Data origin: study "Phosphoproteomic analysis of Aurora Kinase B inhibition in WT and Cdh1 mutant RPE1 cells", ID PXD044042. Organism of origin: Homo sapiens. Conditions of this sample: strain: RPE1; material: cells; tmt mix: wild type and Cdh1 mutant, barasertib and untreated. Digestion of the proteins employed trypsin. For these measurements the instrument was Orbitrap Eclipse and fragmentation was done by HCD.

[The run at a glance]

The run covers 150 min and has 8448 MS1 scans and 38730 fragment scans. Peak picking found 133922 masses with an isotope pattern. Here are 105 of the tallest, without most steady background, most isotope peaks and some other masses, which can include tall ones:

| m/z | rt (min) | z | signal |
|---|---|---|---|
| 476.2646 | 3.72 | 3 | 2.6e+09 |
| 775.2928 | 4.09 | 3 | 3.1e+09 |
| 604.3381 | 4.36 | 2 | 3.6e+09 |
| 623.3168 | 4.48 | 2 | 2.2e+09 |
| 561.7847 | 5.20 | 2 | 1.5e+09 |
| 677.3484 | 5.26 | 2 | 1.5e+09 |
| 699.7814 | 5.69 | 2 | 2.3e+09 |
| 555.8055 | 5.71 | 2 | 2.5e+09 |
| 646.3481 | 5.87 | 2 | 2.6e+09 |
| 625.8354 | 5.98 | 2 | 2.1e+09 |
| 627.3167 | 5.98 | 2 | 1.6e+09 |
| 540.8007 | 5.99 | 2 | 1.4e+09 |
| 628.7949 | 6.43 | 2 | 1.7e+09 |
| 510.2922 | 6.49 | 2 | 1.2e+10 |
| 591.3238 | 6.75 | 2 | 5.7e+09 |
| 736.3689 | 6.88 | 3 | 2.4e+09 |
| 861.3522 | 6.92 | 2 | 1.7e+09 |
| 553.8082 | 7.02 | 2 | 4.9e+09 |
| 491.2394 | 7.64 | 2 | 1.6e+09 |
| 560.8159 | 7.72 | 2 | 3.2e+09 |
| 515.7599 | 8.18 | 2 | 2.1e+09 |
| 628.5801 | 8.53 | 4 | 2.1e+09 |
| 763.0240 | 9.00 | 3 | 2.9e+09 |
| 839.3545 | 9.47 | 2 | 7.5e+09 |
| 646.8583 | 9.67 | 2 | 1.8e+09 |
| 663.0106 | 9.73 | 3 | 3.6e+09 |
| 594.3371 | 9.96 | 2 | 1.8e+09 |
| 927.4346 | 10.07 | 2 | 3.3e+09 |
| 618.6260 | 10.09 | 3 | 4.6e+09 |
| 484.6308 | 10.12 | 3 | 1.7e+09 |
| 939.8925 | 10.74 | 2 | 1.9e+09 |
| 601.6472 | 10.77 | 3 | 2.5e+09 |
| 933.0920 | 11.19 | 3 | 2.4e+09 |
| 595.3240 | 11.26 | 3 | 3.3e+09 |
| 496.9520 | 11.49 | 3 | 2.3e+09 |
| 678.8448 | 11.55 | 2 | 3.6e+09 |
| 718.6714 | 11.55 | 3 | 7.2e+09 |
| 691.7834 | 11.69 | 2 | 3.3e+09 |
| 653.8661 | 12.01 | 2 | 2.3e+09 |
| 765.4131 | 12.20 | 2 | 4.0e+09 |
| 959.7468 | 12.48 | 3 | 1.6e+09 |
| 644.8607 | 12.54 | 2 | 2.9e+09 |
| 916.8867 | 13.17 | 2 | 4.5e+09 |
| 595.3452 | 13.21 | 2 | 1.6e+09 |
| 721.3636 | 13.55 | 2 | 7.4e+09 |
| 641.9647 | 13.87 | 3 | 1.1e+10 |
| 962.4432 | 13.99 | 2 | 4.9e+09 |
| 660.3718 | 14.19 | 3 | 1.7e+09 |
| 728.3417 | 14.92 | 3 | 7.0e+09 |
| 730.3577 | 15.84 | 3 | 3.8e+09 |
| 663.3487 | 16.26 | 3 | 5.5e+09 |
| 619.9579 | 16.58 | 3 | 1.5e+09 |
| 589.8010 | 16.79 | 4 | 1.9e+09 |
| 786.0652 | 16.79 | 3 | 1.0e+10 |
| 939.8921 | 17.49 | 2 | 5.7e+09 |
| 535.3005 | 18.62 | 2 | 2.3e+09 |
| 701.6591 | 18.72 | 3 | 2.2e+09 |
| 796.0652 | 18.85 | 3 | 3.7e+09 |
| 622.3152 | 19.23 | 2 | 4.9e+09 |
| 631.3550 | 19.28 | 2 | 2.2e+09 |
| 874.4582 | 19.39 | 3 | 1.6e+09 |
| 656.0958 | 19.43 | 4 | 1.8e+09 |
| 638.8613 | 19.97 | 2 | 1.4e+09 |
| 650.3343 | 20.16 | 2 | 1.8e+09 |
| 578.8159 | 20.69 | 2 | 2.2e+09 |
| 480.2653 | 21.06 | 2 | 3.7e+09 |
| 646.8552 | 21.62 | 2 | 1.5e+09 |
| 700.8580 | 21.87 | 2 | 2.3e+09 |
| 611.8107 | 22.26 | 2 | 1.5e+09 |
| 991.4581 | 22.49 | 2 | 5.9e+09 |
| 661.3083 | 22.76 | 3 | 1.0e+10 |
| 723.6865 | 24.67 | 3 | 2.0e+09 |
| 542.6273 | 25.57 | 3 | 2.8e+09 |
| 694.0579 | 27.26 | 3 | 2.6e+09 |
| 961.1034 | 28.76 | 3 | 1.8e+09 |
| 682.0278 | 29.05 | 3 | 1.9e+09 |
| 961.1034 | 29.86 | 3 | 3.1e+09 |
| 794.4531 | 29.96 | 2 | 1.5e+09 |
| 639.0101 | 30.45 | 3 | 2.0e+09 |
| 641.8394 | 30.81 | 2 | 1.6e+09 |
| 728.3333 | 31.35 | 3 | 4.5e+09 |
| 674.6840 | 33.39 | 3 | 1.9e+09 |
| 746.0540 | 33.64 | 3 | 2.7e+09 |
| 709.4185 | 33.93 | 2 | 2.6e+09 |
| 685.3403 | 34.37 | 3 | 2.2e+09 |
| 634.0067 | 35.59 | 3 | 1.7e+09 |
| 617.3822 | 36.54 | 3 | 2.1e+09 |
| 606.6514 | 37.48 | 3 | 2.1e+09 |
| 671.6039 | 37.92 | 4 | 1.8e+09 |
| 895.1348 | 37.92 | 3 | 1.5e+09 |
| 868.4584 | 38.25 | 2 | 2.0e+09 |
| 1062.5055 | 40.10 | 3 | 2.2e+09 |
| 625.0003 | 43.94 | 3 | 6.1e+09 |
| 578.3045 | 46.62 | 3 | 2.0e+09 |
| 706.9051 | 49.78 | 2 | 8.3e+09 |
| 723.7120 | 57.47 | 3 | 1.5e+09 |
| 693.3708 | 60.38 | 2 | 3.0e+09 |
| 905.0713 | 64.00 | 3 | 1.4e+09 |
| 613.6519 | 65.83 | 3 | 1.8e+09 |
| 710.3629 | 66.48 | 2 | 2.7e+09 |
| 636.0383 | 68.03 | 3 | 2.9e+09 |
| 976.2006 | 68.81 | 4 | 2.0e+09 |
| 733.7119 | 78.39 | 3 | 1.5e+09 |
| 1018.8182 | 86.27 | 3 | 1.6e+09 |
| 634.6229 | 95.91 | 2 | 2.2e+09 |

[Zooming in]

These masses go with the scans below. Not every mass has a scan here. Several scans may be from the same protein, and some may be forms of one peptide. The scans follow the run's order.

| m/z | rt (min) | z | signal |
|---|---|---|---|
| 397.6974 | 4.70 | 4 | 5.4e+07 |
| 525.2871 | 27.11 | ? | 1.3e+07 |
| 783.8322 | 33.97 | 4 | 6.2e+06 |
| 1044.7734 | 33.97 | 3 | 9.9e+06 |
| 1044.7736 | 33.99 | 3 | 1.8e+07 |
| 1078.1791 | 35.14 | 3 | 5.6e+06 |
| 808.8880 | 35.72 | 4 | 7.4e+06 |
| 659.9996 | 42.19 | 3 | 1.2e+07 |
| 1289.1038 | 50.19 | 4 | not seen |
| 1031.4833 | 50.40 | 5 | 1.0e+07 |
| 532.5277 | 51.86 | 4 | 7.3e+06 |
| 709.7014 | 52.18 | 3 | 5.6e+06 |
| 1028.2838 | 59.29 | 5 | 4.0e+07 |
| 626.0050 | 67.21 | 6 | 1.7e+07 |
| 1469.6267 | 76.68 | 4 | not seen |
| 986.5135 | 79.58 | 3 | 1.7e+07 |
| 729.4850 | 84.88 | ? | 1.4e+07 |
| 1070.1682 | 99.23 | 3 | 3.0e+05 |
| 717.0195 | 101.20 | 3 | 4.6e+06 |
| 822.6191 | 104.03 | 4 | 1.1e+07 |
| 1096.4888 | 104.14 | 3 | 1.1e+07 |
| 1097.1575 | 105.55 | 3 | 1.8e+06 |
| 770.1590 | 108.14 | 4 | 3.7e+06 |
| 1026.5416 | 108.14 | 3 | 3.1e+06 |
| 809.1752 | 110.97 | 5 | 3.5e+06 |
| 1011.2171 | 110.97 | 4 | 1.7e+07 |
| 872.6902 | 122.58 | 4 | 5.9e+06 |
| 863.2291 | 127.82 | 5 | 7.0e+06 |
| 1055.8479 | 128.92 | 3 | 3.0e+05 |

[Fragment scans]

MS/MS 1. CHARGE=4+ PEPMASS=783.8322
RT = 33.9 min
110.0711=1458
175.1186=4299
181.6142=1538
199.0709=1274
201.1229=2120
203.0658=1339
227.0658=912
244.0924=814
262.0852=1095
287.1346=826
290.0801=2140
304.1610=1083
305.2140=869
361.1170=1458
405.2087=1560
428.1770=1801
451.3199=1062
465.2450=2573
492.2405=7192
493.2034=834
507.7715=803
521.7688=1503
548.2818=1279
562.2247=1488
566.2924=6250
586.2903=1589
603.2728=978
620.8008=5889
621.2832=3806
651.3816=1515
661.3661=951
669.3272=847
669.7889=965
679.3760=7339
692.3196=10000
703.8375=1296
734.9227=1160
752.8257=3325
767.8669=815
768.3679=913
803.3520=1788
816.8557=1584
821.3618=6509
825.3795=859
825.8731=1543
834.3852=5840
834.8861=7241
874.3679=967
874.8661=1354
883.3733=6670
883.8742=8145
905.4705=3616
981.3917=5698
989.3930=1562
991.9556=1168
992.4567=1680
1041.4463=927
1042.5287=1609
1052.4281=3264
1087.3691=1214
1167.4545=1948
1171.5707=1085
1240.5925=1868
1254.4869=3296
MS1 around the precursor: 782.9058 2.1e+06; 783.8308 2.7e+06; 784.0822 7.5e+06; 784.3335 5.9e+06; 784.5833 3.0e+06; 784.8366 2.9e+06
Fragment matches:
175.12 → y1 +R
304.16 → y2 +E
405.21 → y3 +T
492.24 → y4 +S
621.28 → y5 +E
692.32 → y6 +A
821.36 → y7 +E
981.39 → y8 +C(+57.02)
1052.43 → y9 +A
1167.45 → y10 +D
1254.49 → y11 +S
465.25 → b1 +(+304.21)-C(+57.02)
566.29 → b2 +T
679.38 → b3 +L
905.47 → b5 +PE
1042.53 → b6 +H
521.77 → b6 2+
1171.57 → b7 +E
586.29 → b7 2+
669.79 → b8 2+ +S(+79.97)
883.37 → b12 2+
287.13 → y2-NH3
603.27 → y5-H2O
803.35 → y7-H2O
548.28 → b2-H2O
661.37 → b3-H2O
1240.59 → b8-H3PO4
620.80 → b8-H3PO4 2+
669.33 → b9-H3PO4 2+
752.83 → b10-H2O 2+
816.86 → b11-H2O 2+
834.39 → b12-H3PO4 2+
874.37 → b12-H2O 2+
874.87 → b12-NH3 2+
991.96 → b15-H3PO4 2+
651.38 → a3
201.12 → internal IS
203.07 → internal SD
244.09 → internal QD
262.09 → internal C(+57.02)E-CO
290.08 → internal C(+57.02)E
361.12 → internal AC(+57.02)E
428.18 → internal PSQD
493.20 → internal PEHE
110.07 → Imm-H
305.21 → cleaved tag
834.89 → b12-H3PO4 2+ isotope
883.87 → b12 2+ isotope
992.46 → b15-H3PO4 2+ isotope
Shortlist:
1) (+304.21)-C(+57.02)TLPEHES(+79.97)PSQDISDAC(+57.02)EAESTER (confident)
From: Leucine-rich repeat flightless-interacting protein 1 (LRRFIP1, Q32MZ4)

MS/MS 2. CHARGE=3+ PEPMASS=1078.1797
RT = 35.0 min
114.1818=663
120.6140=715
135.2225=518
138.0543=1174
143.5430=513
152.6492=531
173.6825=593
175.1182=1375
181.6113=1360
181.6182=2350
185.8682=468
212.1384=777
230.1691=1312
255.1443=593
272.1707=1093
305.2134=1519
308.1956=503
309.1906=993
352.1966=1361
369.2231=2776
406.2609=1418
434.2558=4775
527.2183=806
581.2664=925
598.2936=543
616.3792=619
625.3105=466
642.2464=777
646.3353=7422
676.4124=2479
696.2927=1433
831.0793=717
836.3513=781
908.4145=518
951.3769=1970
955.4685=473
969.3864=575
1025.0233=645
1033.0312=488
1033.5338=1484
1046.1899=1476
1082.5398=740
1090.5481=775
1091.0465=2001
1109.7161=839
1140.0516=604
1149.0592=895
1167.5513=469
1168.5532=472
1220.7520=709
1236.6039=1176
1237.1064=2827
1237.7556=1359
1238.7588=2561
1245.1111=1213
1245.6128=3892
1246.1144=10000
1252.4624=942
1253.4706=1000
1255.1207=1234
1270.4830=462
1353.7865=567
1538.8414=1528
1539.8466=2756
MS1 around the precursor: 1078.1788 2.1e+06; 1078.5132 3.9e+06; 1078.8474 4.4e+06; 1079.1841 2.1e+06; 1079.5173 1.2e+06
Fragment matches:
175.12 → y1 +R
272.17 → y2 +P
369.22 → y3 +P
676.41 → y6 +PPL
1237.76 → y8 +EK(+304.21)
1538.84 → y11 +GED
434.26 → b1 +(+304.21)-E
646.34 → b3 +PD
955.47 → b6 +PPD
255.14 → y2-NH3
352.20 → y3-NH3
1033.03 → y16-H3PO4 2+
1090.55 → y17-H3PO4 2+
1245.11 → y20-H3PO4 2+
406.26 → a1
308.20 → internal PPL
581.27 → internal PPDDR
696.29 → internal PPDDRD
305.21 → cleaved tag
1539.85 → y11 isotope
Shortlist:
1) (+304.21)-EPDPPDDRDAS(+79.97)DGEDEK(+304.21)PPLPPR (probable)
From: Phosphatidylinositol 3,4,5-trisphosphate 5-phosphatase 2 (INPPL1, O15357)

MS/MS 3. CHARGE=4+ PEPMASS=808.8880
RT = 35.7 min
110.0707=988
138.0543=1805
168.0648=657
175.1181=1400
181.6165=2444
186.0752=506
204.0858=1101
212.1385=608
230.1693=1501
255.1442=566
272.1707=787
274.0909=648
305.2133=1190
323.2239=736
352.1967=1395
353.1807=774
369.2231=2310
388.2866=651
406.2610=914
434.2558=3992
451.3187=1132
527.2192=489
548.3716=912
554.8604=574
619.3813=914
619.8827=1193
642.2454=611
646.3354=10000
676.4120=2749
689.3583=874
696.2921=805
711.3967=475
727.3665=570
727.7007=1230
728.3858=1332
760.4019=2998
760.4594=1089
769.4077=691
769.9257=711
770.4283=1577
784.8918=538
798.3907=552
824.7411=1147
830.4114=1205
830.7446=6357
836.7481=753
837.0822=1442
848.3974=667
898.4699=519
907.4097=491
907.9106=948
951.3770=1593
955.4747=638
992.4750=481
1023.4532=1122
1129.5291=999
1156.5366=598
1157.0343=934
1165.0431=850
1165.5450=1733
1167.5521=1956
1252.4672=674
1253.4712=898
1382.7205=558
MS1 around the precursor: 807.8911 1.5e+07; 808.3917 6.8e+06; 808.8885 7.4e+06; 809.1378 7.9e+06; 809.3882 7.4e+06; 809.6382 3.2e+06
The same neutral mass as scan 2, at another charge. Shared peaks include that scan's b1, b3, b6, y1, y2, y3 and y6.
Fragment matches:
175.12 → y1 +R
272.17 → y2 +P
369.22 → y3 +P
676.41 → y6 +PPL
554.86 → y7 2+ +K(+304.21)
619.38 → y8 2+ +E
769.93 → y11 2+ +GED
434.26 → b1 +(+304.21)-E
646.34 → b3 +PD
955.47 → b6 +PPD
255.14 → y2-NH3
352.20 → y3-NH3
406.26 → a1
696.29 → internal PPDDRD
305.21 → cleaved tag
619.88 → y8 2+ isotope
Shortlist:
1) (+304.21)-EPDPPDDRDAS(+79.97)DGEDEK(+304.21)PPLPPR (probable)
From: Phosphatidylinositol 3,4,5-trisphosphate 5-phosphatase 2 (INPPL1, O15357)

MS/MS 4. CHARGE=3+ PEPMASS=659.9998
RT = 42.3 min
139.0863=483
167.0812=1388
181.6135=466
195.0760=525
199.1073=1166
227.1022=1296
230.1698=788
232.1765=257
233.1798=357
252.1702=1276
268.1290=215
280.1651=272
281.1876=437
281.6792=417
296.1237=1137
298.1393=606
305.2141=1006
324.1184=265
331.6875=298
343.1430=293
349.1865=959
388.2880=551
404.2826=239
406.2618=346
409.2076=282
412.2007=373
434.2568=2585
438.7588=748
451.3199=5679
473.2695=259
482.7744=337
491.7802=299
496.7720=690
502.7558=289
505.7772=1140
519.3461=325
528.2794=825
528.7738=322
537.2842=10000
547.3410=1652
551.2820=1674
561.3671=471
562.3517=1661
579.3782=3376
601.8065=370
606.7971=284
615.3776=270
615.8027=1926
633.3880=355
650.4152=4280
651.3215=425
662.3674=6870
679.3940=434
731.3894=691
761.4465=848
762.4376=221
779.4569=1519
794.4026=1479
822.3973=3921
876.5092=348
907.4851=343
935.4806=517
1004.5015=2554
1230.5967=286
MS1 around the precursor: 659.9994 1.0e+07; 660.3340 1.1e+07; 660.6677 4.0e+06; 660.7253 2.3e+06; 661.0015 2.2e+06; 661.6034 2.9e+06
Fragment matches:
451.32 → y1 +K(+304.21)
579.38 → y2 +Q
650.42 → y3 +A
779.46 → y4 +E
876.51 → y5 +P
438.76 → y5 2+
434.26 → b1 +(+304.21)-E
547.34 → b2 +I
662.37 → b3 +D
822.40 → b4 +C(+57.02)
935.48 → b5 +L
561.37 → y2-H2O
562.35 → y2-NH3
281.68 → y2-NH3 2+
633.39 → y3-NH3
761.45 → y4-H2O
762.44 → y4-NH3
473.27 → y6-H3PO4 2+
1004.50 → b6-H3PO4
1230.60 → b8-H3PO4
406.26 → a1
519.35 → a2
794.40 → a4
907.49 → a5
199.11 → internal PE-CO
227.10 → internal PE
298.14 → internal PEA
305.21 → cleaved tag
Shortlist:
1) (+304.21)-EIDC(+57.02)LS(+79.97)PEAQK(+304.21) (confident)
From: Leucine-rich repeat flightless-interacting protein 1 (LRRFIP1, Q32MZ4)

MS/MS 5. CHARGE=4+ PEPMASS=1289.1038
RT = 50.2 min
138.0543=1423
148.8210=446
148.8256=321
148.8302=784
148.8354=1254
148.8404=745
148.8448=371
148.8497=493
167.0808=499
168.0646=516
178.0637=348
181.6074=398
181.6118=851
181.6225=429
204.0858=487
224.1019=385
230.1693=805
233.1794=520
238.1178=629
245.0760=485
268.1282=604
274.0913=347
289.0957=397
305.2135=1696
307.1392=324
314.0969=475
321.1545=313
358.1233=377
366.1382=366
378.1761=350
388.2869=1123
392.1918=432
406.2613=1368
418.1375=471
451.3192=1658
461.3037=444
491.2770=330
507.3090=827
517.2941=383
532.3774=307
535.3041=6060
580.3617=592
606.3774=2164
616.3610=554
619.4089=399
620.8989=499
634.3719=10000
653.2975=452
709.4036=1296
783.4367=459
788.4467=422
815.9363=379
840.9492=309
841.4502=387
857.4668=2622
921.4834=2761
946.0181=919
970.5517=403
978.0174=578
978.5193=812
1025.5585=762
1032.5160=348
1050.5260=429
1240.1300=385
Fragment matches:
451.32 → y1 +K(+304.21)
580.36 → y2 +E
709.40 → y3 +E
921.48 → y5 +PD
1050.53 → y6 +E
978.02 → y11 2+
406.26 → b1 +(+304.21)-T
535.30 → b2 +E
634.37 → b3 +V
788.45 → b5 +PG
1032.52 → y6-H2O
946.02 → y11-CH4SO 2+
517.29 → b2-H2O
616.36 → b3-H2O
857.47 → b6-H3PO4
1025.56 → b8-H3PO4
507.31 → a2
606.38 → a3
245.08 → internal DE
289.10 → internal C(+57.02)Q
418.14 → internal C(+57.02)QE
305.21 → cleaved tag
978.52 → y11 2+ isotope
Shortlist:
1) (+304.21)-TEVPGS(+79.97)PAGTEGNC(+57.02)QEATGPSTVDTQNEPLDM(+15.99)K(+304.21)EPDEEK(+304.21) (probable)
From: Leucine-rich repeat flightless-interacting protein 1 (LRRFIP1, Q32MZ4)

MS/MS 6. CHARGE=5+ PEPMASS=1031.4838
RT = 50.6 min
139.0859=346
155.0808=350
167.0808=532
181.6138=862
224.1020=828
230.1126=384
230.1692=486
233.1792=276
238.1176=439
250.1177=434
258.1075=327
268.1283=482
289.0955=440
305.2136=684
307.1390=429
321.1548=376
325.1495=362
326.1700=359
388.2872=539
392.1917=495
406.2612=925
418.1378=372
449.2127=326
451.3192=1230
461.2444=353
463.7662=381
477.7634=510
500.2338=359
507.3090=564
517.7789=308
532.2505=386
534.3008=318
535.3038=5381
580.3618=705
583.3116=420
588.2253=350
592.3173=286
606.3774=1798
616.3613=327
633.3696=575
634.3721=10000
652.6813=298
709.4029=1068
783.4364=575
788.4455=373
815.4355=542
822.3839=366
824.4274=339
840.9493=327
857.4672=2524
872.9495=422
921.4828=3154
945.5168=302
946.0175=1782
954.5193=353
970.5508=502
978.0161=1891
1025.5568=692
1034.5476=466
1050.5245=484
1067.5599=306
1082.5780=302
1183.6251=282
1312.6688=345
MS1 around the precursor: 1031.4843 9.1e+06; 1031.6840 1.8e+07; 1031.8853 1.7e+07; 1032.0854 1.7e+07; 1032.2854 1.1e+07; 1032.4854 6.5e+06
Same neutral mass as scan 5, at another charge and at about the same time. Shared peaks include that scan's b3, b5, y1, y2, y3, y5, y6 and y11 2+.
Fragment matches:
451.32 → y1 +K(+304.21)
580.36 → y2 +E
709.40 → y3 +E
824.43 → y4 +D
921.48 → y5 +P
461.24 → y5 2+
1050.52 → y6 +E
815.44 → y8 2+ +M(+15.99)K(+304.21)
872.95 → y9 2+ +D
978.02 → y11 2+ +PL
406.26 → b1 +(+304.21)-T
535.30 → b2 +E
634.37 → b3 +V
788.45 → b5 +PG
783.44 → y8-CH4SO 2+
840.95 → y9-CH4SO 2+
946.02 → y11-CH4SO 2+
616.36 → b3-H2O
857.47 → b6-H3PO4
954.52 → b7-H3PO4
1025.56 → b8-H3PO4
1082.58 → b9-H3PO4
1183.63 → b10-H3PO4
1312.67 → b11-H3PO4
507.31 → a2
606.38 → a3
155.08 → internal PG
230.11 → internal TQ
258.11 → internal QE
289.10 → internal C(+57.02)Q
326.17 → internal EVP
418.14 → internal C(+57.02)QE
500.23 → internal PSTVD
1034.55 → internal PLDM(+15.99)K(+304.21)E
305.21 → cleaved tag
Shortlist:
1) (+304.21)-TEVPGS(+79.97)PAGTEGNC(+57.02)QEATGPSTVDTQNEPLDM(+15.99)K(+304.21)EPDEEK(+304.21) (confident)
From: Leucine-rich repeat flightless-interacting protein 1 (LRRFIP1, Q32MZ4)

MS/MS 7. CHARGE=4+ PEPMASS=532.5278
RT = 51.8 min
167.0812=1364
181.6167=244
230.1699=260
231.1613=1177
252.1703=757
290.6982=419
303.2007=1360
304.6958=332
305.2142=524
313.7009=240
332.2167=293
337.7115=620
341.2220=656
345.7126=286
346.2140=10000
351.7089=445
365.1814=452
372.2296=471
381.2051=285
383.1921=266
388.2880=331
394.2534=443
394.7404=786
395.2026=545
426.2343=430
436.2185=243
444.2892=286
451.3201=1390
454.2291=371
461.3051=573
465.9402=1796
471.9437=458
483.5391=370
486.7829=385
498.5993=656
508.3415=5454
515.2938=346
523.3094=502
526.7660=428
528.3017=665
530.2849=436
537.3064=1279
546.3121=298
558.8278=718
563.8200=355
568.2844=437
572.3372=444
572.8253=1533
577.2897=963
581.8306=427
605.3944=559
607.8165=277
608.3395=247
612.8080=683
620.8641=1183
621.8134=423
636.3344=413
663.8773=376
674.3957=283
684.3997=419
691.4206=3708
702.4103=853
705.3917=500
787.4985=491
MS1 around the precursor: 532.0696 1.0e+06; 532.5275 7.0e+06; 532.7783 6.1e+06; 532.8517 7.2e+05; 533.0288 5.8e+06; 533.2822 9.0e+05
Fragment matches:
451.32 → y1 +K(+304.21)
508.34 → y2 +G
605.39 → y3 +P
303.20 → y3 2+
231.16 → b1 2+ +(+304.21)-R
304.70 → b2 2+ +F
395.20 → b3 2+ +T(+79.97)
621.81 → b8 2+
337.71 → y4-H3PO4 2+
787.50 → y5-H3PO4
394.25 → y5-H3PO4 2+
572.34 → y9-H3PO4 2+
620.86 → y10-H3PO4 2+
691.42 → b3-H3PO4
346.21 → b3-H3PO4 2+
394.74 → b4-H3PO4 2+
486.78 → b6-H3PO4 2+
526.77 → b6-H2O 2+
537.31 → b7-H3PO4 2+
577.29 → b7-H2O 2+
572.83 → b8-H3PO4 2+
612.81 → b8-H2O 2+
383.19 → internal PPST
454.23 → internal PPSTA
305.21 → cleaved tag
Shortlist:
1) (+304.21)-RFT(+79.97)PPSTALS(+79.97)PGK(+304.21) (confident)
From: Runt-related transcription factor 1 (RUNX1, Q01196)

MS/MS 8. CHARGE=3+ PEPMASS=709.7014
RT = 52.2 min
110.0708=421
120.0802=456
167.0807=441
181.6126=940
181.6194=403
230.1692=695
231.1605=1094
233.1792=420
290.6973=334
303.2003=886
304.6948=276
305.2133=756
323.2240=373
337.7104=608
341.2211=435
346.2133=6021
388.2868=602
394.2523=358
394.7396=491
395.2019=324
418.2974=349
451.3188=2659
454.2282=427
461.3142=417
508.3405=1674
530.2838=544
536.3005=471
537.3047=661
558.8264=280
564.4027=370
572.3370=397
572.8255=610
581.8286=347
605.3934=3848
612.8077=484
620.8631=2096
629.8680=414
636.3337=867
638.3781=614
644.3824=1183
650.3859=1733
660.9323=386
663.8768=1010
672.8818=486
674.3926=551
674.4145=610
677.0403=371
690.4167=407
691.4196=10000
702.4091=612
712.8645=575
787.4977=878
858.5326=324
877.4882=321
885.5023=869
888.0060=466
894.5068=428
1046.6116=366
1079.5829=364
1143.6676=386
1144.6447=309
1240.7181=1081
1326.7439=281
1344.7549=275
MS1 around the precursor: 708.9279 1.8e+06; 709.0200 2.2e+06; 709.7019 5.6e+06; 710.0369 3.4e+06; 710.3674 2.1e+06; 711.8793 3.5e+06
The same neutral mass as scan 7, in a different charge state and at about the same time. Shared peaks include that scan's b1 2+, b2 2+, b3 2+, y1, y2, y3 and y3 2+.
Fragment matches:
451.32 → y1 +K(+304.21)
508.34 → y2 +G
605.39 → y3 +P
303.20 → y3 2+
461.31 → b1 +(+304.21)-R
231.16 → b1 2+
304.69 → b2 2+ +F
395.20 → b3 2+ +T(+79.97)
674.41 → y4-H3PO4
337.71 → y4-H3PO4 2+
787.50 → y5-H3PO4
394.25 → y5-H3PO4 2+
858.53 → y6-H3PO4
1046.61 → y8-H3PO4
1143.67 → y9-H3PO4
572.34 → y9-H3PO4 2+
1240.72 → y10-H3PO4
620.86 → y10-H3PO4 2+
691.42 → b3-H3PO4
346.21 → b3-H3PO4 2+
394.74 → b4-H3PO4 2+
537.30 → b7-H3PO4 2+
1144.64 → b8-H3PO4
572.83 → b8-H3PO4 2+
612.81 → b8-H2O 2+
712.86 → b10-H3PO4 2+
677.04 → precursor-H3PO4 3+
454.23 → internal PPSTA
120.08 → Imm-F
305.21 → cleaved tag
Shortlist:
1) (+304.21)-RFT(+79.97)PPSTALS(+79.97)PGK(+304.21) (confident)
From: Runt-related transcription factor 1 (RUNX1, Q01196)

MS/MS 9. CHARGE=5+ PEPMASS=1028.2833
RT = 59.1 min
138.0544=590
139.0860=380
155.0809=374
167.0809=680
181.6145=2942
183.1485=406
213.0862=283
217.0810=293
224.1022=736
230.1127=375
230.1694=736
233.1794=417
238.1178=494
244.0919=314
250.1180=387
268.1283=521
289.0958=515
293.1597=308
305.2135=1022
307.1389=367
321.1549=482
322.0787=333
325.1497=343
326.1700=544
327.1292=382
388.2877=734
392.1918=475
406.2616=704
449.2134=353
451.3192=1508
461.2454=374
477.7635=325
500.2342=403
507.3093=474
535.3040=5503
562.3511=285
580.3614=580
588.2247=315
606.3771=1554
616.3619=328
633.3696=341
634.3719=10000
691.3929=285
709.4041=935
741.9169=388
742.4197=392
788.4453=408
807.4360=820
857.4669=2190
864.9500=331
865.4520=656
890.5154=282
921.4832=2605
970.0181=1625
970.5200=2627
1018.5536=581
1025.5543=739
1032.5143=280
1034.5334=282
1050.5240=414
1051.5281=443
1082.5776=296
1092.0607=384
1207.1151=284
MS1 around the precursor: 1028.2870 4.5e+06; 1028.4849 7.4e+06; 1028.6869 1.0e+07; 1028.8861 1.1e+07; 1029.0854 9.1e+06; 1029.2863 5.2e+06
Compared with scan 6, the neutral mass is about 16.00 Da lighter. Shared peaks include that scan's b3, b5, y1, y2, y3, y5, y5 2+ and y6. Moved by the same mass, divided by the ion's charge: scan 6's y8 2+ to 807.44, y9 2+ to 864.95, y11 2+ to 970.02.
Fragment matches:
451.32 → y1 +K(+304.21)
580.36 → y2 +E
709.40 → y3 +E
921.48 → y5 +PD
461.25 → y5 2+
1050.52 → y6 +E
741.92 → y7 2+ +K(+304.21)
807.44 → y8 2+ +M
864.95 → y9 2+ +D
970.02 → y11 2+ +PL
1034.53 → y12 2+ +E
406.26 → b1 +(+304.21)-T
535.30 → b2 +E
634.37 → b3 +V
788.45 → b5 +PG
562.35 → y2-H2O
691.39 → y3-H2O
1032.51 → y6-H2O
616.36 → b3-H2O
857.47 → b6-H3PO4
1025.55 → b8-H3PO4
1082.58 → b9-H3PO4
507.31 → a2
606.38 → a3
155.08 → internal PG
213.09 → internal PD
217.08 → internal DT
230.11 → internal TQ
244.09 → internal NE
289.10 → internal C(+57.02)Q
322.08 → internal PGS(+79.97)
326.17 → internal EVP
500.23 → internal PSTVD
1018.55 → internal PLDMK(+304.21)E
305.21 → cleaved tag
742.42 → y7 2+ isotope
865.45 → y9 2+ isotope
970.52 → y11 2+ isotope
1051.53 → y6 isotope
Shortlist:
1) (+304.21)-TEVPGS(+79.97)PAGTEGNC(+57.02)QEATGPSTVDTQNEPLDMK(+304.21)EPDEEK(+304.21) (probable)
From: Leucine-rich repeat flightless-interacting protein 1 (LRRFIP1, Q32MZ4)

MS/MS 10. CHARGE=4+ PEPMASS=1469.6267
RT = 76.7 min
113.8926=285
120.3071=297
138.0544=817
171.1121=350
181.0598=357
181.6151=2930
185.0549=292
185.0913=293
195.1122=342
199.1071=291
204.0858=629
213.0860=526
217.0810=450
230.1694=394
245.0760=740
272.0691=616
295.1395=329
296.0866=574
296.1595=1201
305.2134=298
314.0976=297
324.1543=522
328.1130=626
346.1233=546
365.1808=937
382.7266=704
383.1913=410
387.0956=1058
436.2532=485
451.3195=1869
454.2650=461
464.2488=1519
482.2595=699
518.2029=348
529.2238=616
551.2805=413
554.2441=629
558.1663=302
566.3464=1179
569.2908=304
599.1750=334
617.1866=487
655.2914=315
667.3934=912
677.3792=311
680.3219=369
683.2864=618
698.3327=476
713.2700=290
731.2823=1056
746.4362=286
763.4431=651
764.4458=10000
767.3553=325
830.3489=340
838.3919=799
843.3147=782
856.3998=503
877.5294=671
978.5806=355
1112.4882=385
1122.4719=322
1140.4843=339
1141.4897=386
Fragment matches: none made
Shortlist: no reliable match

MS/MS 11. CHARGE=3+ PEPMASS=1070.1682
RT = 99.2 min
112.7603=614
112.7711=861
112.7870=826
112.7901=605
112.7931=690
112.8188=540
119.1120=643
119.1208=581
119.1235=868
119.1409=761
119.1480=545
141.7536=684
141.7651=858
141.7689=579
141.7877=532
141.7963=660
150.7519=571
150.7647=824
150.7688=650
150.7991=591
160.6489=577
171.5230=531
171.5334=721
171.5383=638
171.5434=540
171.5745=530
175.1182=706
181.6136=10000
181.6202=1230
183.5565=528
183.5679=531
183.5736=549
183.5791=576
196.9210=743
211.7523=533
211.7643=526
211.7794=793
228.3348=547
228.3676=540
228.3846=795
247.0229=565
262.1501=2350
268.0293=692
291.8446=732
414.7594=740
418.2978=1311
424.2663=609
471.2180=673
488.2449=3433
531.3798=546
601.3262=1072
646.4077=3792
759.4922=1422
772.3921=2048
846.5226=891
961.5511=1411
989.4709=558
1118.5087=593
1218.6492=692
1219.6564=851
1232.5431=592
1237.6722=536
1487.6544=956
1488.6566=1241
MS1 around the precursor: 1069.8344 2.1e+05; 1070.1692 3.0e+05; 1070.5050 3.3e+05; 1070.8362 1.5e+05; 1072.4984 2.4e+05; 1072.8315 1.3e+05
Fragment matches:
175.12 → y1 +R
262.15 → y2 +S
488.24 → y4 +PE
601.33 → y5 +L
772.39 → y7 +GN
1232.54 → y11
1487.65 → y14 +PSA
418.30 → b1 +(+304.21)-L
531.38 → b2 +L
646.41 → b3 +D
759.49 → b4 +L
846.52 → b5 +S
961.55 → b6 +D
471.22 → y4-NH3
1218.65 → b9-H3PO4
1219.66 → b9-H3PO4 isotope
1488.66 → y14 isotope
Shortlist:
1) (+304.21)-LLDLSDS(+79.97)TSVASFPSADETDGNLPESR picked at isotope +1 (possible)
2) (+304.21)-LLDLSDSTS(+79.97)VASFPSADETDGNLPESR picked at isotope +1 (unlikely)
3) (+304.21)-LLDLSDST(+79.97)SVASFPSADETDGNLPESR picked at isotope +1 (unlikely)
4) (+304.21)-LLDLSDSTSVAS(+79.97)FPSADETDGNLPESR picked at isotope +1 (unlikely)
From: Rho-associated protein kinase 1 (ROCK1, Q13464)

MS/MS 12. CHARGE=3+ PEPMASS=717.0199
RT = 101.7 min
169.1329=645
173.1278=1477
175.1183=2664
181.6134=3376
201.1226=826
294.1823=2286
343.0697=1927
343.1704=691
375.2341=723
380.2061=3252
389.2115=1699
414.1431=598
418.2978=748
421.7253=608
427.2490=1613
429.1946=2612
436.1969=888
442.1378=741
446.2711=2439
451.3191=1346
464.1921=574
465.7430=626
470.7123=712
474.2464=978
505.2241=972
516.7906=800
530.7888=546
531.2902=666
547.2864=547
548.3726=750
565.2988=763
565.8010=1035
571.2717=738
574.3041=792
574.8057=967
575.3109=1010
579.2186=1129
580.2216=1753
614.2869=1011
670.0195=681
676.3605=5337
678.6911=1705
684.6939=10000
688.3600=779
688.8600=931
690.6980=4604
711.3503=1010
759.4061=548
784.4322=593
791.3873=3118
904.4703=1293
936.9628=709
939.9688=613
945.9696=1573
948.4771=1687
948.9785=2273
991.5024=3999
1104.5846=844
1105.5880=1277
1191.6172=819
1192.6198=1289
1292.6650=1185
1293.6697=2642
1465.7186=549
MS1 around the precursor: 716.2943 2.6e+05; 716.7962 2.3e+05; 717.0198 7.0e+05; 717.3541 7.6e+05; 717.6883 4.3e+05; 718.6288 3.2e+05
Fragment matches:
175.12 → y1 +R
375.23 → y3 +SI
446.27 → y4 +A
575.31 → y5 +E
676.36 → y6 +T
791.39 → y7 +D
904.47 → y8 +I
991.50 → y9 +S
1104.58 → y10 +I
1191.62 → y11 +S
1292.67 → y12 +T
343.17 → b3 2+ +(+304.21)-RGS(+79.97)
429.19 → b5 2+ +GD
294.18 → b3-H3PO4 2+
759.41 → b5-H3PO4
380.21 → b5-H3PO4 2+
470.71 → b6-H2O 2+
474.25 → b7-H3PO4 2+
530.79 → b8-H3PO4 2+
574.30 → b9-H3PO4 2+
614.29 → b9-H2O 2+
688.36 → b11-H3PO4 2+
173.13 → internal SI-CO
201.12 → internal SI
531.29 → b8-H3PO4 2+ isotope
574.81 → b9-H3PO4 2+ isotope
688.86 → b11-H3PO4 2+ isotope
Shortlist:
1) (+304.21)-RGS(+79.97)GDTSISIDTEASIR (confident)
From: Leucine-rich repeat flightless-interacting protein 1 (LRRFIP1, Q32MZ4)

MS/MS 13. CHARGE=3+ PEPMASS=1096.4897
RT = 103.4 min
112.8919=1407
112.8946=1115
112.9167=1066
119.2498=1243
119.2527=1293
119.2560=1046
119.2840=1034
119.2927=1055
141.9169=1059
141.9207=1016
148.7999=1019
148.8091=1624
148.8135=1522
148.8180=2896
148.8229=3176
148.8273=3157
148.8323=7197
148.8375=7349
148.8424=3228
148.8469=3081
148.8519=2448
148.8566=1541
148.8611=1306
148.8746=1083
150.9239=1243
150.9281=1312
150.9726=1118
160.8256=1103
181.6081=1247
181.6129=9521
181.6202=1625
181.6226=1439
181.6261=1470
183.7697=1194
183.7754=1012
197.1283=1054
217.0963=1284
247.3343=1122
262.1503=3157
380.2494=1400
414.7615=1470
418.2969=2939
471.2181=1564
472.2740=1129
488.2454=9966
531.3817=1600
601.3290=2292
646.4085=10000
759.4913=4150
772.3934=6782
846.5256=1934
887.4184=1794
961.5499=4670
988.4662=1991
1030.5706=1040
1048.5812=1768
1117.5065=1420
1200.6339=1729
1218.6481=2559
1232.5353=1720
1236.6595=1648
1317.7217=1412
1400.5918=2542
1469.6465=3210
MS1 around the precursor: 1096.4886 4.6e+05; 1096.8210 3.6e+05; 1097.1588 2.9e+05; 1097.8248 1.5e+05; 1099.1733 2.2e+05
Fragment matches:
262.15 → y2 +SR
488.25 → y4 +PE
601.33 → y5 +L
772.39 → y7 +GN
887.42 → y8 +D
988.47 → y9 +T
1117.51 → y10 +E
1232.54 → y11 +D
418.30 → b1 +(+304.21)-L
531.38 → b2 +L
646.41 → b3 +D
759.49 → b4 +L
846.53 → b5 +S
961.55 → b6 +D
1048.58 → b7 +S
1236.66 → b9 +TS
471.22 → y4-NH3
1469.65 → y14-H3PO4
1030.57 → b7-H2O
1218.65 → b9-H2O
1317.72 → b10-H2O
Shortlist:
1) (+304.21)-LLDLSDSTSVAS(+79.97)FPS(+79.97)ADETDGNLPESR (likely)
2) (+304.21)-LLDLSDSTS(+79.97)VASFPS(+79.97)ADETDGNLPESR (unlikely)
From: Rho-associated protein kinase 1 (ROCK1, Q13464)

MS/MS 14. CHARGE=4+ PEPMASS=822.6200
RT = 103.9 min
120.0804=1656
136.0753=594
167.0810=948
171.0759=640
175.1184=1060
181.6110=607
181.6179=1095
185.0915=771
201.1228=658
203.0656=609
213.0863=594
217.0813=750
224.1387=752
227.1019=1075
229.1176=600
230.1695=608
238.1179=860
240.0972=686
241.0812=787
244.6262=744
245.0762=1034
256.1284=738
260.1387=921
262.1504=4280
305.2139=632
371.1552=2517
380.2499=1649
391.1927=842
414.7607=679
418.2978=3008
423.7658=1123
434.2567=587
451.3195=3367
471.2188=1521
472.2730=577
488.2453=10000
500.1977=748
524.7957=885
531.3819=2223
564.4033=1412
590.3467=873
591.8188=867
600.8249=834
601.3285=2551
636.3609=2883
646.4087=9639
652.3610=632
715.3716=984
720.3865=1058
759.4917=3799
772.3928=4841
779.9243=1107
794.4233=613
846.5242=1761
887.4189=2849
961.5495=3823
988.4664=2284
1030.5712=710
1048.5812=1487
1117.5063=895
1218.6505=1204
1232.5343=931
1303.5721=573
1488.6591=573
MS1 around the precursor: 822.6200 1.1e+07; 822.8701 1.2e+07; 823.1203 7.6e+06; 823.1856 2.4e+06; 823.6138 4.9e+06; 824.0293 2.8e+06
Fragment matches:
175.12 → y1 +R
262.15 → y2 +S
391.19 → y3 +E
488.25 → y4 +P
244.63 → y4 2+
601.33 → y5 +L
715.37 → y6 +N
772.39 → y7 +G
887.42 → y8 +D
988.47 → y9 +T
1117.51 → y10 +E
1232.53 → y11 +D
1303.57 → y12 +A
418.30 → b1 +(+304.21)-L
531.38 → b2 +L
646.41 → b3 +D
759.49 → b4 +L
846.52 → b5 +S
961.55 → b6 +D
1048.58 → b7 +S
471.22 → y4-NH3
1030.57 → b7-H2O
1218.65 → b9-H3PO4
167.08 → internal PS-H2O
185.09 → internal PS
201.12 → internal LS
203.07 → internal SD
217.08 → internal TD
227.10 → internal PE
229.12 → internal LD
238.12 → internal PSA-H2O
245.08 → internal DE
256.13 → internal PSA
371.16 → internal PSAD
500.20 → internal PSADE
120.08 → Imm-F
305.21 → cleaved tag
Shortlist:
1) (+304.21)-LLDLSDSTS(+79.97)VAS(+79.97)FPSADETDGNLPESR (unlikely)
2) (+304.21)-LLDLSDSTS(+79.97)VASFPS(+79.97)ADETDGNLPESR (unlikely)
3) (+304.21)-LLDLSDSTSVAS(+79.97)FPS(+79.97)ADETDGNLPESR (unlikely)
4) (+304.21)-LLDLSDST(+79.97)SVAS(+79.97)FPSADETDGNLPESR (unlikely)
From: Rho-associated protein kinase 1 (ROCK1, Q13464)

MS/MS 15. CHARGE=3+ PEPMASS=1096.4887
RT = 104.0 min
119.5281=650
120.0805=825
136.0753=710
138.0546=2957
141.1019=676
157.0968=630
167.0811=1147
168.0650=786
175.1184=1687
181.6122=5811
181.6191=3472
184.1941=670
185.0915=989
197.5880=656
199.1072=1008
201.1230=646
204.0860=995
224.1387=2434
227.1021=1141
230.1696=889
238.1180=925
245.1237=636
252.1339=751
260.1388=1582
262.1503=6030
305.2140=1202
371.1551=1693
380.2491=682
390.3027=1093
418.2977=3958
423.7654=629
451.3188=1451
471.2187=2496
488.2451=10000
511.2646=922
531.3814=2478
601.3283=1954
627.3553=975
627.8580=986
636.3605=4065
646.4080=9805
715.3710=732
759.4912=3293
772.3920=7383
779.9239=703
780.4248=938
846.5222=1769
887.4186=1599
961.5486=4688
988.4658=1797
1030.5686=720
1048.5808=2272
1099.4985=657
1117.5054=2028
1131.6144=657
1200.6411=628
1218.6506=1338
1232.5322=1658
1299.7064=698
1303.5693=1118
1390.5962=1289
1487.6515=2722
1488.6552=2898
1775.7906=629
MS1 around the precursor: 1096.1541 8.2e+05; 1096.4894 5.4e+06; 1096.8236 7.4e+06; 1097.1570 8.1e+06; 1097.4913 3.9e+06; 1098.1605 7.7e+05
Fragment matches:
175.12 → y1 +R
262.15 → y2 +S
488.25 → y4 +PE
601.33 → y5 +L
715.37 → y6 +N
772.39 → y7 +G
887.42 → y8 +D
988.47 → y9 +T
1117.51 → y10 +E
1232.53 → y11 +D
1303.57 → y12 +A
1390.60 → y13 +S
1487.65 → y14 +P
418.30 → b1 +(+304.21)-L
531.38 → b2 +L
646.41 → b3 +D
759.49 → b4 +L
846.52 → b5 +S
961.55 → b6 +D
1048.58 → b7 +S
245.12 → y2-NH3
471.22 → y4-NH3
1099.50 → y10-H2O
1030.57 → b7-H2O
1131.61 → b8-H2O
1218.65 → b9-H3PO4
390.30 → a1
157.10 → internal PS-CO
167.08 → internal PS-H2O
185.09 → internal PS
199.11 → internal PE-CO
201.12 → internal LS
227.10 → internal PE
371.16 → internal PSAD
120.08 → Imm-F
305.21 → cleaved tag
1488.66 → y14 isotope
Shortlist:
1) (+304.21)-LLDLSDSTS(+79.97)VAS(+79.97)FPSADETDGNLPESR (possible)
2) (+304.21)-LLDLSDST(+79.97)SVAS(+79.97)FPSADETDGNLPESR (unlikely)
From: Rho-associated protein kinase 1 (ROCK1, Q13464)

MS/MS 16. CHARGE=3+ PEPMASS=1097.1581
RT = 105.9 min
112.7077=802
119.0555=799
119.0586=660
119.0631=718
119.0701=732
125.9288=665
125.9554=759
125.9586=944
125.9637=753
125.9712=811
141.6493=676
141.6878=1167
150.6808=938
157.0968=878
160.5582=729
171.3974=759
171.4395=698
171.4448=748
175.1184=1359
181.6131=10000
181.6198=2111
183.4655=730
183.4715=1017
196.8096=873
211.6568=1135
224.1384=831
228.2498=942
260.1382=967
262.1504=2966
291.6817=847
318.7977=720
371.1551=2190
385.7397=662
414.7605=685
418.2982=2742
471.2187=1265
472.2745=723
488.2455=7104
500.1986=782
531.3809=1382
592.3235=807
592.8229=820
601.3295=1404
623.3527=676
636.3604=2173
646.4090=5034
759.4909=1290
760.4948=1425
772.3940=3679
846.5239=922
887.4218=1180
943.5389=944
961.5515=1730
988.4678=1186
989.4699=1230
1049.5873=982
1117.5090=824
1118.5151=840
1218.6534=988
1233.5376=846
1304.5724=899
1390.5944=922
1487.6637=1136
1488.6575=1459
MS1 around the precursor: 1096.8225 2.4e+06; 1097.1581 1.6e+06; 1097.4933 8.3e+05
Fragment matches:
175.12 → y1 +R
262.15 → y2 +S
488.25 → y4 +PE
601.33 → y5 +L
772.39 → y7 +GN
887.42 → y8 +D
988.47 → y9 +T
1117.51 → y10 +E
1390.59 → y13 +SAD
1487.66 → y14 +P
418.30 → b1 +(+304.21)-L
531.38 → b2 +L
646.41 → b3 +D
759.49 → b4 +L
846.52 → b5 +S
961.55 → b6 +D
471.22 → y4-NH3
943.54 → b6-H2O
1218.65 → b9-H3PO4
371.16 → internal PSAD
500.20 → internal PSADE
760.49 → b4 isotope
989.47 → y9 isotope
1118.52 → y10 isotope
1488.66 → y14 isotope
Shortlist:
1) (+304.21)-LLDLSDS(+79.97)TSVAS(+79.97)FPSADETDGNLPESR picked at isotope +2 (possible)
2) (+304.21)-LLDLSDSTS(+79.97)VAS(+79.97)FPSADETDGNLPESR picked at isotope +2 (unlikely)
3) (+304.21)-LLDLSDST(+79.97)SVAS(+79.97)FPSADETDGNLPESR picked at isotope +2 (unlikely)
From: Rho-associated protein kinase 1 (ROCK1, Q13464)

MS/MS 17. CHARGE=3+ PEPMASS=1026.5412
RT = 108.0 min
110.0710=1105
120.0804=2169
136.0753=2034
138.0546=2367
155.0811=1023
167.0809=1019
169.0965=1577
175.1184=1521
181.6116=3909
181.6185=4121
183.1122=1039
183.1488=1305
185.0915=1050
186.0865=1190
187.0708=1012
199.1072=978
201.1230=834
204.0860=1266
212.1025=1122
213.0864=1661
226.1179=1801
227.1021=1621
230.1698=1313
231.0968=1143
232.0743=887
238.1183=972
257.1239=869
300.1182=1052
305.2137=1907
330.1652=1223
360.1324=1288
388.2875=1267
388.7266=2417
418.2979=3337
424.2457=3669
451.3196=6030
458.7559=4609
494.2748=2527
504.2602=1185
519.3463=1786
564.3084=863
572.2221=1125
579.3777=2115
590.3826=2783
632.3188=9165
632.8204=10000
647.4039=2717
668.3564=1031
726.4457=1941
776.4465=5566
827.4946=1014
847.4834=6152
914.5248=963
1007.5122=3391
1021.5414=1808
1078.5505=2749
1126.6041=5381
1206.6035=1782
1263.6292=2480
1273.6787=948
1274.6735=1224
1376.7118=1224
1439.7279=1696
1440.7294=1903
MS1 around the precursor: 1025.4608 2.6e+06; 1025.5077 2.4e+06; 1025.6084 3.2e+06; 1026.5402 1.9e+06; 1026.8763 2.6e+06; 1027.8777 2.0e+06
Fragment matches:
451.32 → y1 +K(+304.21)
579.38 → y2 +Q
726.45 → y3 +F
827.49 → y4 +T
914.52 → y5 +S
1126.60 → y7 +PD
1273.68 → y8 +F
418.30 → b1 +(+304.21)-L
519.35 → b2 +T
590.38 → b3 +A
647.40 → b4 +G
776.45 → b5 +E
847.48 → b6 +A
1007.51 → b7 +C(+57.02)
1078.55 → b8 +A
1206.60 → b9 +Q
1263.63 → b10 +G
1376.71 → b11 +L
257.12 → internal AQG
300.12 → internal PDS
330.17 → internal VTE
360.13 → internal C(+57.02)AQ
120.08 → Imm-F
305.21 → cleaved tag
1274.67 → y8 isotope
Shortlist:
1) (+304.21)-LTAGEAC(+57.02)AQGLVTEVFPDSTFQK(+304.21) (confident)
From: Enoyl-CoA delta isomerase 2 (ECI2, O75521)

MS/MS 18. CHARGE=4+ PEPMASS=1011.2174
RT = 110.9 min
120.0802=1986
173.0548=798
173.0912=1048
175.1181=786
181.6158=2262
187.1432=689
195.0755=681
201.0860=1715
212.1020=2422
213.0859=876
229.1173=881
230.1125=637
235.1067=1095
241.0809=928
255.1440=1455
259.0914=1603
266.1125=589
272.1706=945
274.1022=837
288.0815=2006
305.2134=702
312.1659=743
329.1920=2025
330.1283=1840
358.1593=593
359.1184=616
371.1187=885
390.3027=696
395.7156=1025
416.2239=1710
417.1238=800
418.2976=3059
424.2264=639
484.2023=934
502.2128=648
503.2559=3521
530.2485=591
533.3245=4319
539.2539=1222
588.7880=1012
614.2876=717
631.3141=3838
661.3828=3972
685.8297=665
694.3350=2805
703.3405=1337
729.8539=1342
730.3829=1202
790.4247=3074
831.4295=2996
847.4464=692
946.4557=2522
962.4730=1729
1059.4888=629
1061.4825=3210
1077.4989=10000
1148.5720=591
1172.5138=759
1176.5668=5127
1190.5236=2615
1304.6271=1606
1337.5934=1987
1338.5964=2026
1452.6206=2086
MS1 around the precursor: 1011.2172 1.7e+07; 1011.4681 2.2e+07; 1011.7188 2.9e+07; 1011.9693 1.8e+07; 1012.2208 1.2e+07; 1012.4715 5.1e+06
Fragment matches:
175.12 → y1 +R
272.17 → y2 +P
329.19 → y3 +G
416.22 → y4 +S
503.26 → y5 +S
631.31 → y6 +Q
730.38 → y7 +V
831.43 → y8 +T
946.46 → y9 +D
1061.48 → y10 +D
1190.52 → y11 +E
1337.59 → y12 +F
1452.62 → y13 +D
418.30 → b1 +(+304.21)-L
533.32 → b2 +D
661.38 → b3 +Q
790.42 → b4 +E
847.45 → b5 +G
962.47 → b6 +D
1077.50 → b7 +D
1176.57 → b8 +V
1304.63 → b9 +Q
255.14 → y2-NH3
312.17 → y3-NH3
614.29 → y6-NH3
1172.51 → y11-H2O
1059.49 → b7-H2O
390.30 → a1
1148.57 → a8
173.05 → internal GD
173.09 → internal TA
201.09 → internal AE
212.10 → internal QT-H2O
229.12 → internal EV
230.11 → internal QT
241.08 → internal EE-H2O
259.09 → internal EE
274.10 → internal GDT
288.08 → internal GDD
330.13 → internal DDV
358.16 → internal EEV
359.12 → internal ADGD
417.12 → internal EGDD
120.08 → Imm-F
305.21 → cleaved tag
1338.60 → y12 isotope
Shortlist:
1) (+304.21)-LDQEGDDVQTAAEEVLADGDTLDFEDDTVQSSGPR (confident)
From: Leucine-rich repeat flightless-interacting protein 1 (LRRFIP1, Q32MZ4)

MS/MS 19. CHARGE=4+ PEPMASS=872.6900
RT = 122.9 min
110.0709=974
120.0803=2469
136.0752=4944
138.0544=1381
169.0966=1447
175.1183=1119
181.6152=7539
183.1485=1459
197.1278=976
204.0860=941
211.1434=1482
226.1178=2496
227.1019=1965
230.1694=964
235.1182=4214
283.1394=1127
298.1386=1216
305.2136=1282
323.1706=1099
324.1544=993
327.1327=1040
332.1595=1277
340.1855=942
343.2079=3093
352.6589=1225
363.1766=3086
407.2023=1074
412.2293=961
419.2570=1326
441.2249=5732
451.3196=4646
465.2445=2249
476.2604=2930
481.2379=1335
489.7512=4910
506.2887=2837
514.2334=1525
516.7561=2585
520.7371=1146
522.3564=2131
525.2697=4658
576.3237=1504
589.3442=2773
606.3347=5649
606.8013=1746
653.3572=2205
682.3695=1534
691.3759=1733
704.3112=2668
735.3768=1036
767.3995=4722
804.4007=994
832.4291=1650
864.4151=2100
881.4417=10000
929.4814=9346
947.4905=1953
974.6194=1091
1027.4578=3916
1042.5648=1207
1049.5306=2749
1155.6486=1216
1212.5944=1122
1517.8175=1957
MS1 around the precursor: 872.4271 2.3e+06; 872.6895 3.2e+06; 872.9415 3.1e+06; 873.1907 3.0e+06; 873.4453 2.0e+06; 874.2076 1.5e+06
Fragment matches:
175.12 → y1 +R
343.21 → y3 +PA
704.31 → y6 +PPS(+79.97)
352.66 → y6 2+
1027.46 → y9 +PPE
514.23 → y9 2+
419.26 → b1 +(+304.21)-N
506.29 → b2 +S
653.36 → b3 +F
767.40 → b4 +N
881.44 → b5 +N
1049.53 → b7 +PA
1212.59 → b8 +Y
412.23 → y4-H3PO4
606.33 → y6-H3PO4
735.38 → y7-H3PO4
832.43 → y8-H3PO4
929.48 → y9-H3PO4
465.24 → y9-H3PO4 2+
1042.56 → y10-H3PO4
1155.65 → y11-H3PO4
1517.82 → y14-H3PO4
864.42 → b5-NH3
169.10 → internal PA
183.15 → internal LP-CO
197.13 → internal VP
211.14 → internal LP
227.10 → internal PE
235.12 → internal PH
283.14 → internal NPA
324.15 → internal PPE
327.13 → internal YY
332.16 → internal PAY
363.18 → internal PHQ
476.26 → internal PHQL
589.34 → internal PHQLL
110.07 → Imm-H
120.08 → Imm-F
136.08 → Imm-Y
305.21 → cleaved tag
Shortlist:
1) (+304.21)-NSFNNPAYYVLEGVPHQLLPPEPPS(+79.97)PAR (confident)
From: Phosphatidylinositol 3,4,5-trisphosphate 5-phosphatase 2 (INPPL1, O15357)

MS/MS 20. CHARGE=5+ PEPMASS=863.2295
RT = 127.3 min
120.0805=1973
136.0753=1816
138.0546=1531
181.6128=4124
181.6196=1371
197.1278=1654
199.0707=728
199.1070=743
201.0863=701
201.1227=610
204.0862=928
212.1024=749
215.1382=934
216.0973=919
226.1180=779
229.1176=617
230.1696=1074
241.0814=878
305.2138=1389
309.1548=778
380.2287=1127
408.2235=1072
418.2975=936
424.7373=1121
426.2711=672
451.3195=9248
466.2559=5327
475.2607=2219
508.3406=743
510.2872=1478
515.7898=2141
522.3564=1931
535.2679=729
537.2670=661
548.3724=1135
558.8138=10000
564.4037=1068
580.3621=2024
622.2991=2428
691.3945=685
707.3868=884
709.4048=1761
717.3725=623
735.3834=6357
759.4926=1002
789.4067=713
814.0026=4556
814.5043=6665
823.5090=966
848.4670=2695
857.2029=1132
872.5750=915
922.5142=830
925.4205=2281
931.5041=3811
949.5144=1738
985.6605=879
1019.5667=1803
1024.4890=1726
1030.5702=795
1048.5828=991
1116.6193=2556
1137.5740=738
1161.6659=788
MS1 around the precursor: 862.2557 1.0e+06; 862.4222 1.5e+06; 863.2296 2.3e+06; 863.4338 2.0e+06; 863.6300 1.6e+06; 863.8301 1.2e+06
Fragment matches:
451.32 → y1 +K(+304.21)
580.36 → y2 +E
709.40 → y3 +E
922.51 → y6 +GGV
1019.57 → y7 +P
510.29 → y7 2+
1116.62 → y8 +P
558.81 → y8 2+
535.27 → b2 +(+304.21)-DD
622.30 → b3 +S
735.38 → b4 +I
848.47 → b5 +I
949.51 → b6 +T
1048.58 → b7 +V
1161.67 → b8 +L
691.39 → y3-H2O
424.74 → y5-NH3 2+
717.37 → b4-H2O
931.50 → b6-H2O
1030.57 → b7-H2O
707.39 → a4
197.13 → internal IT-H2O
201.12 → internal SI
212.10 → internal PGG
215.14 → internal IT
216.10 → internal TN
229.12 → internal DL
309.15 → internal PPGG
408.22 → internal PPGGV
537.27 → internal PPGGVE
120.08 → Imm-F
136.08 → Imm-Y
305.21 → cleaved tag
Shortlist:
1) (+304.21)-DDSIITVLTGNGDYYSSGNDLTNFTDIPPGGVEEK(+304.21) (probable)
From: Enoyl-CoA delta isomerase 2 (ECI2, O75521)

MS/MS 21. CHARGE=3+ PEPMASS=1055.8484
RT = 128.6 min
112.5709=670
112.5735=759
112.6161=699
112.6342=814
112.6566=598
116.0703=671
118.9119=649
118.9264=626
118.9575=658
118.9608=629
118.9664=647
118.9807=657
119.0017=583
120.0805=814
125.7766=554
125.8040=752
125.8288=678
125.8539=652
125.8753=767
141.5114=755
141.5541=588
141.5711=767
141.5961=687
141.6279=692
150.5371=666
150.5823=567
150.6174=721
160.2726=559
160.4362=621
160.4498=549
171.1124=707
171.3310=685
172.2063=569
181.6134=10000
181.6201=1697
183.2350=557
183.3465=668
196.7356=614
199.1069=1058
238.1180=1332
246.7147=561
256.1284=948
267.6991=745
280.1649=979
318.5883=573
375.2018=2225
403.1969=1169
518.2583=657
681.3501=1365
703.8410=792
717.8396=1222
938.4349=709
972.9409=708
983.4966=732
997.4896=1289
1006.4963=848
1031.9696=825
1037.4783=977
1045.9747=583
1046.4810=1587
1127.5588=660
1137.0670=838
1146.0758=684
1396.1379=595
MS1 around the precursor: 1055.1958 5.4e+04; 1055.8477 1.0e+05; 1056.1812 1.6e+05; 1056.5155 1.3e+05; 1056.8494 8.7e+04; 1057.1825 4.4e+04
Fragment matches:
116.07 → y1 +P
518.26 → y5
681.35 → b3 +(+304.21)-NFD
717.84 → b9 2+
938.43 → b13 2+
1045.97 → b15 2+ +SQ
403.20 → y4-H2O
972.94 → b14-H2O 2+
120.08 → Imm-F
Shortlist:
1) (+304.21)-NFDGY(+79.97)RSPLPTNESQPLSLFPTGFP (possible)
2) (+304.21)-NFDGYRS(+79.97)PLPTNESQPLSLFPTGFP (unlikely)
From: BCAS3 microtubule associated cell migration factor (BCAS3, Q9H6U6), if the peptide is right

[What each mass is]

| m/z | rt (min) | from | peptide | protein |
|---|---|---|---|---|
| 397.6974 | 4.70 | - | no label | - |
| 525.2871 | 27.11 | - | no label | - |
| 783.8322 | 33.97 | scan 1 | (+304.21)-C(+57.02)TLPEHES(+79.97)PSQDISDAC(+57.02)EAESTER | LRRFIP1 |
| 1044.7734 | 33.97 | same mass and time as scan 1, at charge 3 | (+304.21)-C(+57.02)TLPEHES(+79.97)PSQDISDAC(+57.02)EAESTER | LRRFIP1 |
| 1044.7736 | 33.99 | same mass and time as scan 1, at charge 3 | (+304.21)-C(+57.02)TLPEHES(+79.97)PSQDISDAC(+57.02)EAESTER | LRRFIP1 |
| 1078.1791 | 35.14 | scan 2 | (+304.21)-EPDPPDDRDAS(+79.97)DGEDEK(+304.21)PPLPPR | INPPL1 |
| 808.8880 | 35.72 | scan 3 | (+304.21)-EPDPPDDRDAS(+79.97)DGEDEK(+304.21)PPLPPR | INPPL1 |
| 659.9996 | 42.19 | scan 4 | (+304.21)-EIDC(+57.02)LS(+79.97)PEAQK(+304.21) | LRRFIP1 |
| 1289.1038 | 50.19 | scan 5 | (+304.21)-TEVPGS(+79.97)PAGTEGNC(+57.02)QEATGPSTVDTQNEPLDM(+15.99)K(+304.21)EPDEEK(+304.21) | LRRFIP1 |
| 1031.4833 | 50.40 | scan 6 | (+304.21)-TEVPGS(+79.97)PAGTEGNC(+57.02)QEATGPSTVDTQNEPLDM(+15.99)K(+304.21)EPDEEK(+304.21) | LRRFIP1 |
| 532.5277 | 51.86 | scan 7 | (+304.21)-RFT(+79.97)PPSTALS(+79.97)PGK(+304.21) | RUNX1 |
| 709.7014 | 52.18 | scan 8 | (+304.21)-RFT(+79.97)PPSTALS(+79.97)PGK(+304.21) | RUNX1 |
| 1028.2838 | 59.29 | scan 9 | (+304.21)-TEVPGS(+79.97)PAGTEGNC(+57.02)QEATGPSTVDTQNEPLDMK(+304.21)EPDEEK(+304.21) | LRRFIP1 |
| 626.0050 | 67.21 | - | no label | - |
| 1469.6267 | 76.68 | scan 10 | no label | - |
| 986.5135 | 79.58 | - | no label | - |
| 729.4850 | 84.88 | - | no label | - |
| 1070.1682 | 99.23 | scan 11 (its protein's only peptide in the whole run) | (+304.21)-LLDLSDS(+79.97)TSVASFPSADETDGNLPESR picked at isotope +1 (site uncertain) | ROCK1 (rests on one peptide) |
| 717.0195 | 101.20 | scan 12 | (+304.21)-RGS(+79.97)GDTSISIDTEASIR | LRRFIP1 |
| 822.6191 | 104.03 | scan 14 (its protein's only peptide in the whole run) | (+304.21)-LLDLSDSTS(+79.97)VAS(+79.97)FPSADETDGNLPESR (site uncertain) | ROCK1 (rests on one peptide) |
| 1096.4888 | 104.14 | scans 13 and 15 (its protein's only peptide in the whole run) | (+304.21)-LLDLSDSTSVAS(+79.97)FPS(+79.97)ADETDGNLPESR (site uncertain) | ROCK1 (rests on one peptide) |
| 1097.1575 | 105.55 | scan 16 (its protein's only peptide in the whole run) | (+304.21)-LLDLSDS(+79.97)TSVAS(+79.97)FPSADETDGNLPESR picked at isotope +2 (site uncertain) | ROCK1 (rests on one peptide) |
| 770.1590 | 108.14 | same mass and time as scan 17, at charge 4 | (+304.21)-LTAGEAC(+57.02)AQGLVTEVFPDSTFQK(+304.21) | ECI2 |
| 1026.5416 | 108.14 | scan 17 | (+304.21)-LTAGEAC(+57.02)AQGLVTEVFPDSTFQK(+304.21) | ECI2 |
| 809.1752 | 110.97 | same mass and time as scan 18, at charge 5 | (+304.21)-LDQEGDDVQTAAEEVLADGDTLDFEDDTVQSSGPR | LRRFIP1 |
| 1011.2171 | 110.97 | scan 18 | (+304.21)-LDQEGDDVQTAAEEVLADGDTLDFEDDTVQSSGPR | LRRFIP1 |
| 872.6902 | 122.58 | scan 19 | (+304.21)-NSFNNPAYYVLEGVPHQLLPPEPPS(+79.97)PAR | INPPL1 |
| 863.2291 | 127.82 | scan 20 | (+304.21)-DDSIITVLTGNGDYYSSGNDLTNFTDIPPGGVEEK(+304.21) | ECI2 |
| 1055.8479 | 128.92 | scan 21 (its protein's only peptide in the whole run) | (+304.21)-NFDGY(+79.97)RSPLPTNESQPLSLFPTGFP (uncertain) | BCAS3, if the peptide is right (rests on one peptide) |

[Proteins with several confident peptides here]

- Scans 1, 4, 5, 6, 9, 12 and 18: 5 peptides of Leucine-rich repeat flightless-interacting protein 1 (LRRFIP1, Q32MZ4). These scans cover residues 11-21, 118-134, 516-554, 656-690 and 726-749 of its 808 residues.
- Scans 2, 3 and 19: 2 peptides of Phosphatidylinositol 3,4,5-trisphosphate 5-phosphatase 2 (INPPL1, O15357). These scans cover residues 122-144 and 979-1006 of its 1258 residues.
- Scans 17 and 20: 2 peptides of Enoyl-CoA delta isomerase 2 (ECI2, O75521). These scans cover residues 182-216 and 306-328 of its 394 residues.